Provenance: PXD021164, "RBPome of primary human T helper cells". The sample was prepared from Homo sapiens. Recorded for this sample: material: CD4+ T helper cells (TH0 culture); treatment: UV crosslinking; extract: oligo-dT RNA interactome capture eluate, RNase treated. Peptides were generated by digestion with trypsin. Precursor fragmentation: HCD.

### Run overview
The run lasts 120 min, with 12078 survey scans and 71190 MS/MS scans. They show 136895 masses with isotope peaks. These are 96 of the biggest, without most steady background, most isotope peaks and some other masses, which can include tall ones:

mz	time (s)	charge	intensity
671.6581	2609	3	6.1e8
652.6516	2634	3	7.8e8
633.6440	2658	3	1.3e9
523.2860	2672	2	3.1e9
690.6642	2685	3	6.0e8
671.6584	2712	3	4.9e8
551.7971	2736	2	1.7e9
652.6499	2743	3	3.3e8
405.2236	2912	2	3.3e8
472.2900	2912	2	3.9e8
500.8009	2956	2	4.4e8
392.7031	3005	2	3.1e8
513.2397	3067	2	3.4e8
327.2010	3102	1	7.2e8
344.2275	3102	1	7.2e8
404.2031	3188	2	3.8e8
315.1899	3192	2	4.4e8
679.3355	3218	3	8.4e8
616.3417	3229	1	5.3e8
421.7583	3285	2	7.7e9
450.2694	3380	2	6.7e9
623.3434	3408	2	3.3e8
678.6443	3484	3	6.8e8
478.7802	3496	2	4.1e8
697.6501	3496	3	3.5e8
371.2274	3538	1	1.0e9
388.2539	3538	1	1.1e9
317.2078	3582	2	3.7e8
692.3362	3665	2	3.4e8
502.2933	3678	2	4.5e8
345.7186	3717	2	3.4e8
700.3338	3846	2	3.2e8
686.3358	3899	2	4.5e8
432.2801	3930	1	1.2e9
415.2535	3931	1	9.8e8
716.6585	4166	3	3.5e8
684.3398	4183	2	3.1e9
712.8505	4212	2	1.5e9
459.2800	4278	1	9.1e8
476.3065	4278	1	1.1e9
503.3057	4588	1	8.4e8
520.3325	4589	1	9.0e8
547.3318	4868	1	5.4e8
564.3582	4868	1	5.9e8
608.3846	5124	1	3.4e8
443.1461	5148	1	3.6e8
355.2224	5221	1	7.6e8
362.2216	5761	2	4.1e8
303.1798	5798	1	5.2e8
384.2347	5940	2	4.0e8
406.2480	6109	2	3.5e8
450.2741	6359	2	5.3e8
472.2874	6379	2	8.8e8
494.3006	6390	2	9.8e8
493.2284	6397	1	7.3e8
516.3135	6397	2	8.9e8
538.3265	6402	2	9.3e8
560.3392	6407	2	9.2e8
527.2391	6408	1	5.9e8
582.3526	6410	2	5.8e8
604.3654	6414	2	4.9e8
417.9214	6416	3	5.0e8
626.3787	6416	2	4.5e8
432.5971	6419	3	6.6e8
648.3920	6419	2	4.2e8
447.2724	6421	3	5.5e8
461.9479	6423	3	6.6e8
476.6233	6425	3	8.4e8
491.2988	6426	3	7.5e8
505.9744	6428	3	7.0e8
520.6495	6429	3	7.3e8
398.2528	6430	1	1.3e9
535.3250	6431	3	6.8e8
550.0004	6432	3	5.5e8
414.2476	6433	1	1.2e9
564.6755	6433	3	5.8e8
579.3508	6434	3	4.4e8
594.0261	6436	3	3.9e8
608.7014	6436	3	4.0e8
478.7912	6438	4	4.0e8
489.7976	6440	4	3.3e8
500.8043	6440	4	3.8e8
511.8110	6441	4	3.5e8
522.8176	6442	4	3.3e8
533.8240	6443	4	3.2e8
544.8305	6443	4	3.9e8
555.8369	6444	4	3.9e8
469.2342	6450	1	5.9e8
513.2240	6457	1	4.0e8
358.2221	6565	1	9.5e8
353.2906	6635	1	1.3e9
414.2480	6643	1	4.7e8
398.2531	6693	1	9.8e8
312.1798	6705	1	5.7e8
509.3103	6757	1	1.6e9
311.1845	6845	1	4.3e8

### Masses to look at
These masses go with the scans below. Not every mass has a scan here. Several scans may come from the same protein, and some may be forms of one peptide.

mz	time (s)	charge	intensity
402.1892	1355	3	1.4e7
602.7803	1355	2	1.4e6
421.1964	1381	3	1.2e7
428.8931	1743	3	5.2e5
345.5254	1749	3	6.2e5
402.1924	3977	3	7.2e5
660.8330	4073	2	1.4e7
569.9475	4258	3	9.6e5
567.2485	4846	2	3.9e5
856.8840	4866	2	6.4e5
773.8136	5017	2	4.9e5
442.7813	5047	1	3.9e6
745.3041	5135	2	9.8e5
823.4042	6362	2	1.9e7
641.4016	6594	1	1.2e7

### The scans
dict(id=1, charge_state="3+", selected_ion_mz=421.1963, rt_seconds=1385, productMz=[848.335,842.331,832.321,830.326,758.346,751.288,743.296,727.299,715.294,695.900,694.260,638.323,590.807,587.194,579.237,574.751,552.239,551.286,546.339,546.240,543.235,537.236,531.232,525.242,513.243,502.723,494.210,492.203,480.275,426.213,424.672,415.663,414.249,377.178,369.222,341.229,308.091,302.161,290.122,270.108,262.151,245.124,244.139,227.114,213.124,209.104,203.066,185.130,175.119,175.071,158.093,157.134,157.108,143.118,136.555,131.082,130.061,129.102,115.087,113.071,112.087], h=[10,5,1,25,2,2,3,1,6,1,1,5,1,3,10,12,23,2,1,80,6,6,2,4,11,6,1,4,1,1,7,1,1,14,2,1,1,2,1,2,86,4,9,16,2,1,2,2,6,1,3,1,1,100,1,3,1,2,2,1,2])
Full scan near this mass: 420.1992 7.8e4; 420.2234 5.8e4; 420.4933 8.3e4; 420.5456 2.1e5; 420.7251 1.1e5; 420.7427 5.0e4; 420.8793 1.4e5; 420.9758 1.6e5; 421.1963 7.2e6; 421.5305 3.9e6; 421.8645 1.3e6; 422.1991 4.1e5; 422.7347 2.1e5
Peaks accounted for: none
Peptide call: unknown

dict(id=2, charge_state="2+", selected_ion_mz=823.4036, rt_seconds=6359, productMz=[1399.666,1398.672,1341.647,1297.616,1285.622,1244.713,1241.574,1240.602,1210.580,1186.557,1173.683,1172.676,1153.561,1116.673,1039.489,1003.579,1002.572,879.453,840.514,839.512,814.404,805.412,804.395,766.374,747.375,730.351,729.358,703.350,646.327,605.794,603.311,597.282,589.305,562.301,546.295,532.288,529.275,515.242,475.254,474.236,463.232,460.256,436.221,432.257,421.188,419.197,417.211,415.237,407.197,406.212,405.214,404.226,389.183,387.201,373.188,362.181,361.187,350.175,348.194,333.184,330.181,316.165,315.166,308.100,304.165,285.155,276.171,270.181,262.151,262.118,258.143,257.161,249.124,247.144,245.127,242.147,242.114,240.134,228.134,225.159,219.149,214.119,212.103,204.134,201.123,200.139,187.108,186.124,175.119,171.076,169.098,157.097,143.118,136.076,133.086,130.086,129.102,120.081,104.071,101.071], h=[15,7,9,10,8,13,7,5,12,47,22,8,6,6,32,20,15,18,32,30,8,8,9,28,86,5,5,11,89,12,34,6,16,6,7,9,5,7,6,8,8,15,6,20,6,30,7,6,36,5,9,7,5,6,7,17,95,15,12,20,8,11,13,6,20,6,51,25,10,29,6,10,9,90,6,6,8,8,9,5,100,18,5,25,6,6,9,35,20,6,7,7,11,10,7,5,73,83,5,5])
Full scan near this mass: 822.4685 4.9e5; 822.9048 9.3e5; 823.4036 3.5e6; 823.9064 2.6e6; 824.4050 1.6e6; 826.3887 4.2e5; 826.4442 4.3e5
Peaks accounted for: 603.311 [y5], 766.374 [y6 +Y], 879.453 [y7 +L], 1039.489 [y8 +C[+57.0215]], 1186.557 [y9 +F], 1285.622 [y10 +V], 1399.666 [y11 +N], 247.144 [b2 +VF], 361.187 [b3 +N], 460.256 [b4 +V], 129.102 [y1-H2O], 130.086 [y1-NH3], 315.166 [y2-H2O], 219.149 [a2], 814.404 [p-H2O++], 421.188 [FC[+57.0215]L internal], 120.081 [F immonium], 136.076 [Y immonium]
Peptide call: VFNVFC[+57.0215]LYGNVE[+57.0215]K, probability 0.40; else VFNVFC[+57.0215]LYGNVEK[+57.0215], probability 0.35
Positional isomers that this scan does not fully resolve.
Source protein: Heterogeneous nuclear ribonucleoprotein L (HNRNPL, P14866), if the peptide is right

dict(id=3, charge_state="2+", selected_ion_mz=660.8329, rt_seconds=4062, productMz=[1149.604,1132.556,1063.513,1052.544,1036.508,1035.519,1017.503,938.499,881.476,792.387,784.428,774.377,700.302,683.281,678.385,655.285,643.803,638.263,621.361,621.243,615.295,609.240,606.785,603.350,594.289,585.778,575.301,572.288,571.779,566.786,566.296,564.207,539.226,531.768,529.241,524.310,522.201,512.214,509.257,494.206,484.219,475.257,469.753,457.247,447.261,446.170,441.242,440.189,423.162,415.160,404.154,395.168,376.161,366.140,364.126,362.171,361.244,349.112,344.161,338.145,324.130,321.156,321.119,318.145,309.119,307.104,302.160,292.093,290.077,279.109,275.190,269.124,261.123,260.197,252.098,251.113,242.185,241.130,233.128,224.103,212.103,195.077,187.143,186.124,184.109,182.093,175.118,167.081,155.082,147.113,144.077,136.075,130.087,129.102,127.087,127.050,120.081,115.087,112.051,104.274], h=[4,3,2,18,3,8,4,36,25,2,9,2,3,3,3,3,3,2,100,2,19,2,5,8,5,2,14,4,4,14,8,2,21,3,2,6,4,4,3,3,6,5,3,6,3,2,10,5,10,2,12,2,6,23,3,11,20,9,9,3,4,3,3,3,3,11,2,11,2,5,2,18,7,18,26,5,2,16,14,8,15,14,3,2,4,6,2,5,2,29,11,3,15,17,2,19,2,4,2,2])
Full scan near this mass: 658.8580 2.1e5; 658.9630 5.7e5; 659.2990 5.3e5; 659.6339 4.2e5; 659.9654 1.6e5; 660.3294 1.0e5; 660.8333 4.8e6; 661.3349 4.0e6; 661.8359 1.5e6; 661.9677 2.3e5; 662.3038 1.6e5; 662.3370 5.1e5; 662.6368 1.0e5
Peaks accounted for: 147.113 [y1 +K], 260.197 [y2 +L], 361.244 [y3 +T], 524.310 [y4 +Y], 621.361 [y5 +P], 784.428 [y6 +Y], 881.476 [y7 +P], 441.242 [y7++], 938.499 [y8 +G], 469.753 [y8++], 1052.544 [y9 +N], 1149.604 [y10 +P], 575.301 [y10++], 269.124 [b2 +[+57.0215]-NP], 440.189 [b4 +NG], 700.302 [b6 +PY], 129.102 [y1-H2O], 130.087 [y1-NH3], 242.185 [y2-H2O], 603.350 [y5-H2O], 1035.519 [y9-NH3], 566.296 [y10-H2O++], 566.786 [y10-NH3++], 251.113 [b2-H2O], 252.098 [b2-NH3], 366.140 [b3-NH3], 423.162 [b4-NH3], 683.281 [b6-NH3], 144.077 [a1], 241.130 [a2], 127.087 [GP-CO internal], 155.082 [GP internal], 184.109 [PN-CO internal], 212.103 [PN internal], 233.128 [PY-CO internal], 261.123 [PY internal], 318.145 [GPY internal], 344.161 [PYT-H2O internal], 362.171 [PYT internal], 475.257 [PYTL internal], 529.241 [PNGPY internal], 136.075 [Y immonium]
Peptide call: [+57.0215]-NPNGPYPYTLK, probability 0.35
Source protein: Heterogeneous nuclear ribonucleoprotein L (HNRNPL, P14866), if the peptide is right

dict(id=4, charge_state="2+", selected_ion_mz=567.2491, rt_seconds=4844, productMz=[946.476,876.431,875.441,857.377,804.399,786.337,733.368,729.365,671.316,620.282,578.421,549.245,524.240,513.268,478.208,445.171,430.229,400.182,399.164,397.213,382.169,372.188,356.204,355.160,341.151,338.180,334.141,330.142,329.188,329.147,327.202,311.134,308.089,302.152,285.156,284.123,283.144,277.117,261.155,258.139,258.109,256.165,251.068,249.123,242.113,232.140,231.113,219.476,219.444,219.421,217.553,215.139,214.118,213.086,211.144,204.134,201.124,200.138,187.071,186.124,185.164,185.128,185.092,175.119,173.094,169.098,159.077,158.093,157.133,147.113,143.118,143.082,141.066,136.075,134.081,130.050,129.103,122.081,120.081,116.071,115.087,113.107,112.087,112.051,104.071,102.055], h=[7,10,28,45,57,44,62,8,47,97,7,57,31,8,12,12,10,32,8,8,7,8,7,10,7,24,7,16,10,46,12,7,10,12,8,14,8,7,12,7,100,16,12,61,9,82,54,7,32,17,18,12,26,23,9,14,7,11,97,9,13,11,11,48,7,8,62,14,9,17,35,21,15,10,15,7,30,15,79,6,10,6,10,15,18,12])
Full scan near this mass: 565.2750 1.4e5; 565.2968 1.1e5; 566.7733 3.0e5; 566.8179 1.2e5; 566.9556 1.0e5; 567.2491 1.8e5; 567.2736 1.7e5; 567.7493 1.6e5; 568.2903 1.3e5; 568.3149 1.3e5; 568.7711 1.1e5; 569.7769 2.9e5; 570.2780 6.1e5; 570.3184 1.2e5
Peaks accounted for: 175.119 [y1 +R], 338.180 [y2 +Y], 524.240 [y3 +E[+57.0215]], 671.316 [y4 +F], 786.337 [y5 +D], 857.377 [y6 +A], 277.117 [b2 +EF], 158.093 [y1-NH3], 330.142 [b3-H2O], 445.171 [b4-H2O], 102.055 [a1], 249.123 [a2], 112.087 [R-NH3 immonium], 120.081 [F immonium], 136.075 [Y immonium]
Peptide call: EFADFE[+57.0215]YR, probability 0.90
Source protein: Protein LSM14 homolog A (LSM14A, Q8ND56)

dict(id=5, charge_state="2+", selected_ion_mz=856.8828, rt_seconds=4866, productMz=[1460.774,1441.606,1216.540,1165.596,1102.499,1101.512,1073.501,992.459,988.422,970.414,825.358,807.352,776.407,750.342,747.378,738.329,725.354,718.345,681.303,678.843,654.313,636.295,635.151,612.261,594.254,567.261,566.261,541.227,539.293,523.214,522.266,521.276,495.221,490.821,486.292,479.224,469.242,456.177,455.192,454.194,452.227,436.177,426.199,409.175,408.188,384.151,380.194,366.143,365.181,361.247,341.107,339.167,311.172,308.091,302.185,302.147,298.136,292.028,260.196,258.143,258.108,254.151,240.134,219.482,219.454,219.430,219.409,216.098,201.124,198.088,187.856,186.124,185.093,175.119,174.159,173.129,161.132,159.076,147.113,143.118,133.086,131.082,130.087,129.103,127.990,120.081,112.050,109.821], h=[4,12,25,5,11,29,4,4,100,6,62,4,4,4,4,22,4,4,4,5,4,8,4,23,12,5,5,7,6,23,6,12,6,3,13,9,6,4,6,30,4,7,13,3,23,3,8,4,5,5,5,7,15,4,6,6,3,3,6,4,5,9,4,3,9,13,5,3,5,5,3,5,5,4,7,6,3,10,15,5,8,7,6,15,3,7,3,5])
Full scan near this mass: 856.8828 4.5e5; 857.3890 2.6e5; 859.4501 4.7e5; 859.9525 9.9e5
Peaks accounted for: 147.113 [y1 +K], 260.196 [y2 +L], 361.247 [y3 +T], 521.276 [y4 +C[+57.0215]], 681.303 [y5 +C[+57.0215]], 738.329 [y6 +G], 825.358 [y7 +S], 988.422 [y8 +Y], 1101.512 [y9 +I], 1216.540 [y10 +D], 1441.606 [y13 +N[-17.0265]GA], 159.076 [b2 +AS], 426.199 [b5 +LN[-17.0265]G], 612.261 [b7 +AD], 725.354 [b8 +I], 129.103 [y1-H2O], 130.087 [y1-NH3], 807.352 [y7-H2O], 970.414 [y8-H2O], 254.151 [b3-H2O], 408.188 [b5-H2O], 409.175 [b5-NH3], 479.224 [b6-H2O], 594.254 [b7-H2O], 131.082 [a2], 173.129 [SL-CO internal], 201.124 [SL internal], 339.167 [LN[-17.0265]GA internal], 341.107 [N[-17.0265]GAD internal]
Peptide call: ASLN[-17.0265]GADIYSGC[+57.0215]C[+57.0215]TLK, probability 0.75
Source protein: Heterogeneous nuclear ribonucleoprotein L (HNRNPL, P14866), if the peptide is right

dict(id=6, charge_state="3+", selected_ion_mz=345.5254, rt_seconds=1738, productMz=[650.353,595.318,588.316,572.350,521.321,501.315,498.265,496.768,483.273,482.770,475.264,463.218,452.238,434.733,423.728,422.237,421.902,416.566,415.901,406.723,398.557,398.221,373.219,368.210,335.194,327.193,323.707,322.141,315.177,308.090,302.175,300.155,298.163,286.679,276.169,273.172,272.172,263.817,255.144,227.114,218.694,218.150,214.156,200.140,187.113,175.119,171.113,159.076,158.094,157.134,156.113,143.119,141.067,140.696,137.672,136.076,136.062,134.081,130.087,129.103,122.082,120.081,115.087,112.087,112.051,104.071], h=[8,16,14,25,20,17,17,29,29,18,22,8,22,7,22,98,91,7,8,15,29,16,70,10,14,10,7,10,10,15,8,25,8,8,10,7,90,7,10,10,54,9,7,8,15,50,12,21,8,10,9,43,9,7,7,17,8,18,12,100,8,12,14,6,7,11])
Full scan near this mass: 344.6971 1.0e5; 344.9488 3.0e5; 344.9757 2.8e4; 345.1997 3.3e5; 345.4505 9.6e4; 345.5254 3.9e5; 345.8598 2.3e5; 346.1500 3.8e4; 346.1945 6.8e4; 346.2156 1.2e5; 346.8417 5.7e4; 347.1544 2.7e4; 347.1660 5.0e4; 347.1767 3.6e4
Peaks accounted for: 175.119 [y1 +R], 276.169 [y2 +T], 373.219 [y3 +P], 187.113 [y3++], 501.315 [y4 +K], 572.350 [y5 +A], 286.679 [y5++], 368.210 [y6++ +Y], 171.113 [b1 +[+57.0215]-I], 300.155 [b2 +E], 463.218 [b3 +Y], 158.094 [y1-NH3], 423.728 [y7-H2O++], 143.119 [a1], 112.087 [R-NH3 immonium], 136.076 [Y immonium]
Peptide call: [+57.0215]-IEYAKPTR, probability 0.70; else IE[+57.0215]YAKPTR, probability 0.15
Positional isomers that this scan does not fully resolve.
Source protein: Heterogeneous nuclear ribonucleoprotein L (HNRNPL, P14866)

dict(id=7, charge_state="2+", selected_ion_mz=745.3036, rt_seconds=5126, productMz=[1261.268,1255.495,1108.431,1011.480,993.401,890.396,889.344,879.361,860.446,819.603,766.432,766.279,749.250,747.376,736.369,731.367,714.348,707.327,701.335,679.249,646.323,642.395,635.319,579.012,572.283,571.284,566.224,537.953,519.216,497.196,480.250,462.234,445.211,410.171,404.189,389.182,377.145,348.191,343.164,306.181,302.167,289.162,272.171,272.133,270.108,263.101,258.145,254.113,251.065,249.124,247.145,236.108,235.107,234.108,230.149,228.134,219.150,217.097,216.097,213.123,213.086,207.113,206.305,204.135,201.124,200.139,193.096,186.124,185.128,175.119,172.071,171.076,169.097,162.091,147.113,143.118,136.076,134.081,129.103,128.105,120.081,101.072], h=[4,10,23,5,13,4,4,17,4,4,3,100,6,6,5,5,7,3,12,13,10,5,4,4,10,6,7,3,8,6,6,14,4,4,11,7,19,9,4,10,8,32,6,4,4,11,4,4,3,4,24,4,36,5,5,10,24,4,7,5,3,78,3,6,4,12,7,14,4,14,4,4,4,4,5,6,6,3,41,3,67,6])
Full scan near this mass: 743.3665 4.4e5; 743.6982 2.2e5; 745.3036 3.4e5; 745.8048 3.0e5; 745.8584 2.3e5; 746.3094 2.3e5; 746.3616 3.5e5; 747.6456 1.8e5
Peaks accounted for: 175.119 [y1 +R], 289.162 [y2 +N], 404.189 [y3 +D], 519.216 [y4 +D], 679.249 [y5 +C[+57.0215]], 766.279 [y6 +S], 879.361 [y7 +I], 993.401 [y8 +N], 1108.431 [y9 +D], 1255.495 [y10 +F], 235.107 [b2 +SF], 272.133 [y2-NH3], 749.250 [y6-NH3], 217.097 [b2-H2O], 207.113 [a2], 200.139 [NI-CO internal], 201.124 [IS internal], 228.134 [NI internal], 263.101 [FD internal], 377.145 [FDN internal], 410.171 [FFD internal], 120.081 [F immonium]
Peptide call: SFFDNISC[+57.0215]DDNR, probability 0.99
Source protein: Protein LSM14 homolog A (LSM14A, Q8ND56)

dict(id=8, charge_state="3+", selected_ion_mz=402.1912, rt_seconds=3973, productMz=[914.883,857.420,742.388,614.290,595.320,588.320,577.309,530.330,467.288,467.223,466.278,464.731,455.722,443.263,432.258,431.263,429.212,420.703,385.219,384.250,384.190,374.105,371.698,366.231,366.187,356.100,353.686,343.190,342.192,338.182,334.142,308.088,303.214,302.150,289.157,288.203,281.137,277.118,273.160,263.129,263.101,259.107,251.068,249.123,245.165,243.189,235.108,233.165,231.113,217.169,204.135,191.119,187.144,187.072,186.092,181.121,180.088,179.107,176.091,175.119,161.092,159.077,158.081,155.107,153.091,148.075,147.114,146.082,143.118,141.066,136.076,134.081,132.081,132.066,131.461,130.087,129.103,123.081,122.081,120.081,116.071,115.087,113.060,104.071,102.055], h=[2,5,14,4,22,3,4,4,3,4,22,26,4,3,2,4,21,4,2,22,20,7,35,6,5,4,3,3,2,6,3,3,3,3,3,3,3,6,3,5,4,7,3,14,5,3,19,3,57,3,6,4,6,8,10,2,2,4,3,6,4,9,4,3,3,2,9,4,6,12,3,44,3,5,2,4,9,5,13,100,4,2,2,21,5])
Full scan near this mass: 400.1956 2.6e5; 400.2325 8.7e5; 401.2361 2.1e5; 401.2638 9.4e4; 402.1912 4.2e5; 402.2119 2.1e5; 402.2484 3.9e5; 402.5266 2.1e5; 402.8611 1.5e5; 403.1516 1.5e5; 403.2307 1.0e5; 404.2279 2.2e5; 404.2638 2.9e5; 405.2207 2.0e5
Compared with scan 4, the neutral mass is about 71.07 Da heavier. Recurring here: that scan's b2. Moved by the same mass: that scan's y3 to 595.320 (y4 here), y4 to 742.388 (y5 here), y5 to 857.420 (y6 here).
Peaks accounted for: 147.114 [y1 +K], 303.214 [y2 +R], 466.278 [y3 +Y], 595.320 [y4 +E], 742.388 [y5 +F], 371.698 [y5++], 857.420 [y6 +D], 429.212 [y6++], 464.731 [y7++ +A], 277.118 [b2 +EF], 129.103 [y1-H2O], 130.087 [y1-NH3], 577.309 [y4-H2O], 289.157 [y4-H2O++], 420.703 [y6-NH3++], 455.722 [y7-H2O++], 259.107 [b2-H2O], 102.055 [a1], 249.123 [a2], 159.077 [AD-CO internal], 187.072 [AD internal], 235.108 [DF-CO internal], 263.101 [DF internal], 334.142 [FAD internal], 120.081 [F immonium], 136.076 [Y immonium]
Peptide call: EFADFEYRK, probability 0.99
Source protein: Protein LSM14 homolog A (LSM14A, Q8ND56)

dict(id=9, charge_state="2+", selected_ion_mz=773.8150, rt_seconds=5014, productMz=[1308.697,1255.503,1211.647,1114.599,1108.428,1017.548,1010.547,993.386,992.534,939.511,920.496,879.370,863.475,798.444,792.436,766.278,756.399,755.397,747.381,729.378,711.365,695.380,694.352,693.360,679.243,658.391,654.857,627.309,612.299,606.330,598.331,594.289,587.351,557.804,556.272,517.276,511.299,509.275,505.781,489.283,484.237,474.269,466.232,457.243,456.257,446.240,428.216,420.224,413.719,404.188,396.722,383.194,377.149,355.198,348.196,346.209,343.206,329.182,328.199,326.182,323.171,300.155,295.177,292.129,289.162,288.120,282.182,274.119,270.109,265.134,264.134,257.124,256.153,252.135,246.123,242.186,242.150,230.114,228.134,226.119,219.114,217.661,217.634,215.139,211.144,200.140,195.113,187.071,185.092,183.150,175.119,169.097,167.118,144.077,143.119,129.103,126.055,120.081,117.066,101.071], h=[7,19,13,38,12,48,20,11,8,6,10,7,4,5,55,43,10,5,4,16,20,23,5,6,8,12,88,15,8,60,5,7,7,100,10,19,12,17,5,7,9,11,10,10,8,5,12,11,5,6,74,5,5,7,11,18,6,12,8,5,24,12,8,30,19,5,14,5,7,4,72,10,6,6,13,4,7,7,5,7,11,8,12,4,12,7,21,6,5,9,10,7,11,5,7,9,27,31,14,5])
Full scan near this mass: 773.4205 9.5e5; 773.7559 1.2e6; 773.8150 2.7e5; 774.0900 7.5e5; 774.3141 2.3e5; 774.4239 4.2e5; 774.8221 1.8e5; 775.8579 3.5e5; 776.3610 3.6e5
Relative to scan 7, this peptide measures about 57.02 Da heavier. Recurring here: scan 7's y1, y2, y3, y5, y6, y7, y9 and y10. Shifted by that mass: that scan's b2 to 292.129.
Peaks accounted for: 175.119 [y1 +R], 289.162 [y2 +N], 404.188 [y3 +D], 679.243 [y5 +C[+57.0215]D], 766.278 [y6 +S], 879.370 [y7 +I], 1108.428 [y9 +DN], 1255.503 [y10 +F], 292.129 [b2 +[+57.0215]-SF], 274.119 [b2-H2O], 117.066 [a1], 264.134 [a2], 120.081 [F immonium]
Peptide call: [+57.0215]-SFFDNISC[+57.0215]DDNR, probability 0.65
Source protein: Protein LSM14 homolog A (LSM14A, Q8ND56), if the peptide is right

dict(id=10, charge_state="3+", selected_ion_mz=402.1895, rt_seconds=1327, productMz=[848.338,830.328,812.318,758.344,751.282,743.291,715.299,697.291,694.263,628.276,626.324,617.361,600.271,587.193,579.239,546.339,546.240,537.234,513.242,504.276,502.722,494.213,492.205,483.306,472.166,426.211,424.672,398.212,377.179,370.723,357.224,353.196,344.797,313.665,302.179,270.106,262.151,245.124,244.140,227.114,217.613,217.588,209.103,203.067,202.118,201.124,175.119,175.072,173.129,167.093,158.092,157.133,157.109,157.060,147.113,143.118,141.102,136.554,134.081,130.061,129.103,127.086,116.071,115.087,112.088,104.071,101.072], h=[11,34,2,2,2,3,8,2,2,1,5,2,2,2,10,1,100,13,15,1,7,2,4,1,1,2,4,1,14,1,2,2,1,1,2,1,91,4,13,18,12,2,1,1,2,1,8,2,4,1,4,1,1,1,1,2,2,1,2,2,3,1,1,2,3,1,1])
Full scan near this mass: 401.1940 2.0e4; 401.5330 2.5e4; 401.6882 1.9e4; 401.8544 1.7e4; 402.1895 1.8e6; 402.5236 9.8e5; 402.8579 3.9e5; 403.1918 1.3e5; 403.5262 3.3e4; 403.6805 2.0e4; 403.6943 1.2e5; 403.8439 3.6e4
Peaks accounted for: 175.119 [y1 +R], 262.151 [y2 +S], 377.179 [y3 +D], 492.205 [y4 +D], 579.239 [y5 +S], 694.263 [y6 +D], 751.282 [y7 +G], 848.338 [y8 +P], 424.672 [y8++], 502.722 [y9++ +R], 546.240 [y10++ +S], 201.124 [b2 +IS], 357.224 [b3 +R], 626.324 [b6 +PGD], 313.665 [b6++], 157.109 [y1-H2O], 158.092 [y1-NH3], 244.140 [y2-H2O], 245.124 [y2-NH3], 830.328 [y8-H2O], 494.213 [y9-NH3++], 537.234 [y10-H2O++], 173.129 [a2], 175.072 [DS-CO internal], 203.067 [DS internal], 270.106 [PGD internal], 398.212 [SRPG internal], 426.211 [RPGD internal], 472.166 [PGDSD internal], 587.193 [PGDSDD internal], 112.088 [R-NH3 immonium]
Peptide call: ISRPGDSDDSR, probability 0.99
Source protein: Heterogeneous nuclear ribonucleoprotein L (HNRNPL, P14866)

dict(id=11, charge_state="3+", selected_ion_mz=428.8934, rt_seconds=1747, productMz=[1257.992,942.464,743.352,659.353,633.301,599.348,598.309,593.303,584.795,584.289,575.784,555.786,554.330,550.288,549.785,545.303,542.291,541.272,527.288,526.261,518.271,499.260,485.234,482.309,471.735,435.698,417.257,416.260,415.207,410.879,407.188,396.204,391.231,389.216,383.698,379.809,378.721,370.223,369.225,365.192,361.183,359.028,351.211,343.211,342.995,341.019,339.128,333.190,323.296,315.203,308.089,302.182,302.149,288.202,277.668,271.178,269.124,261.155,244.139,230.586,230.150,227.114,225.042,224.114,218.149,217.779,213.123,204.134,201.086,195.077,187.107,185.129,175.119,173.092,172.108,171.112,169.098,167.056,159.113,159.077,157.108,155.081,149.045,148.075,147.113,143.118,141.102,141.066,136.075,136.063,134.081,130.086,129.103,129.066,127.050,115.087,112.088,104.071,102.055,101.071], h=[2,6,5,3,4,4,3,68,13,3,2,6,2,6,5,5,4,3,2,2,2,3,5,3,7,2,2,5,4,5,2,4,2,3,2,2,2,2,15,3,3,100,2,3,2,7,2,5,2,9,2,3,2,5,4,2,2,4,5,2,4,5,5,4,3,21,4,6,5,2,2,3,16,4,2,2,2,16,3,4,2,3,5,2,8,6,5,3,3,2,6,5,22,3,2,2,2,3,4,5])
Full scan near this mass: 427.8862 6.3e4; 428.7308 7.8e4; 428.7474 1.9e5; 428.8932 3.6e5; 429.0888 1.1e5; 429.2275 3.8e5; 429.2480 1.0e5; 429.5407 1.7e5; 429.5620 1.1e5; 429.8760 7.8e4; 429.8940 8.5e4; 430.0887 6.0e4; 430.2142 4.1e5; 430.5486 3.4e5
Peaks accounted for: 175.119 [y1 +R], 288.202 [y2 +L], 416.260 [y3 +Q], 545.303 [y4 +E], 659.353 [y5 +N], 942.464 [y7 +PE[+57.0215]], 471.735 [y7++], 549.785 [y8++ +R], 593.303 [y9++ +S], 187.107 [b2 +VS], 343.211 [b3 +R], 172.108 [b3++], 555.786 [b9++], 157.108 [y1-H2O], 271.178 [y2-NH3], 527.288 [y4-H2O], 541.272 [y8-NH3++], 584.289 [y9-H2O++], 584.795 [y9-NH3++], 169.098 [b2-H2O], 159.113 [a2], 485.234 [NEQL internal], 101.071 [Q immonium], 102.055 [E immonium], 112.088 [R-NH3 immonium], 550.288 [y8++ 13C]
Peptide call: VSRPE[+57.0215]NEQLR, probability 0.70
Source protein: Protein LSM14 homolog A (LSM14A, Q8ND56), if the peptide is right

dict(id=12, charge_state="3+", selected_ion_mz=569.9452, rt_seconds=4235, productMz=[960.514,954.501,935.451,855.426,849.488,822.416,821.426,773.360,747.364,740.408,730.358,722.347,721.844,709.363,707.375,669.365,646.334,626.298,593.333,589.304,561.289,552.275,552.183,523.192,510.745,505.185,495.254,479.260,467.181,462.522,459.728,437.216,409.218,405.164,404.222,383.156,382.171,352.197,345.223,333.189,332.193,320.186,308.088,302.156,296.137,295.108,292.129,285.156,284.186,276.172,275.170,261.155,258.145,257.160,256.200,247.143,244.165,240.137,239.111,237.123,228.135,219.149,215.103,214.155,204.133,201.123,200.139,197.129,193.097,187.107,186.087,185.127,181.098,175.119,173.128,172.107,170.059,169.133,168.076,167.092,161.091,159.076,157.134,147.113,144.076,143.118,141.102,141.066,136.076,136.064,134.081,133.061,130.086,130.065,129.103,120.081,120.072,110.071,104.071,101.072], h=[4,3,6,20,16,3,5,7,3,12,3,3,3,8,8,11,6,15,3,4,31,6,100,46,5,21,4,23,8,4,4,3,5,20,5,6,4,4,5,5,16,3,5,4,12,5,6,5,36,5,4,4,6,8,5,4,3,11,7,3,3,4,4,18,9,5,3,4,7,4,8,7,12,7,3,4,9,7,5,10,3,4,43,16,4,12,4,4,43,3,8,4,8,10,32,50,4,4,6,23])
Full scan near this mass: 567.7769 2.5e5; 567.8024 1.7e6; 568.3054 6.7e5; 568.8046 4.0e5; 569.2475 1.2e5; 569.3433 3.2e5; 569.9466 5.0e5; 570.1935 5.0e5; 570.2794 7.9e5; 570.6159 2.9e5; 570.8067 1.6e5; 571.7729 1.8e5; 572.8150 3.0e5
Peaks accounted for: 147.113 [y1 +K], 275.170 [y2 +Q], 332.193 [y3 +G], 479.260 [y4 +F], 240.137 [y4++], 626.298 [y5 +M[+15.9949]], 773.360 [y6 +F], 185.127 [b2 +AI], 593.333 [b5 +TH[+57.0215]L], 707.375 [b6 +N], 821.426 [b7 +N], 935.451 [b8 +N], 129.103 [y1-H2O], 130.086 [y1-NH3], 257.160 [y2-H2O], 258.145 [y2-NH3], 709.363 [y6-CH4SO], 459.728 [b8-NH3++], 157.134 [a2], 409.218 [ITH[+57.0215] internal], 523.192 [NNFM[+15.9949] internal], 101.072 [Q immonium], 110.071 [H immonium], 120.081 [F immonium]
Peptide call: AITH[+57.0215]LNNNFM[+15.9949]FGQK, probability 0.65; else [+57.0215]-AITHLNNNFM[+15.9949]FGQK, probability 0.05
Positional isomers that this scan does not fully resolve.
Source protein: Heterogeneous nuclear ribonucleoprotein L (HNRNPL, P14866), if the peptide is right

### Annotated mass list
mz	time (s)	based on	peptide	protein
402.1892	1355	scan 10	ISRPGDSDDSR	HNRNPL
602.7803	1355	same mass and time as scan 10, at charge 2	ISRPGDSDDSR	HNRNPL
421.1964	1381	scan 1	no label	-
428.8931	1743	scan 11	VSRPE[+57.0215]NEQLR (uncertain)	LSM14A, if the peptide is right
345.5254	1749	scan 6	[+57.0215]-IEYAKPTR (site uncertain)	HNRNPL
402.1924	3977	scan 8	EFADFEYRK	LSM14A
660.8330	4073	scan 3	[+57.0215]-NPNGPYPYTLK (only a guess)	HNRNPL, if the peptide is right
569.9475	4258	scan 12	AITH[+57.0215]LNNNFM[+15.9949]FGQK (uncertain)	HNRNPL, if the peptide is right
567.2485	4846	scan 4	EFADFE[+57.0215]YR	LSM14A
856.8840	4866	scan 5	ASLN[-17.0265]GADIYSGC[+57.0215]C[+57.0215]TLK (uncertain)	HNRNPL, if the peptide is right
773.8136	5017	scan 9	[+57.0215]-SFFDNISC[+57.0215]DDNR (uncertain)	LSM14A, if the peptide is right
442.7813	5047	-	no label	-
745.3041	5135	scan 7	SFFDNISC[+57.0215]DDNR	LSM14A
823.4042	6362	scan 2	VFNVFC[+57.0215]LYGNVE[+57.0215]K (only a guess)	HNRNPL, if the peptide is right
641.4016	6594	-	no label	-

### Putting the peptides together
- Scans 4, 7 and 8: 3 peptides of Protein LSM14 homolog A (LSM14A, Q8ND56). These scans cover residues 368-379 and 449-457 of its 463 residues. Scans 9 and 11 may belong here too.
- Scans 6 and 10: 2 peptides of Heterogeneous nuclear ribonucleoprotein L (HNRNPL, P14866). These scans cover residues 179-189 and 265-272 of its 589 residues. Scans 2, 3, 5 and 12 may belong here too.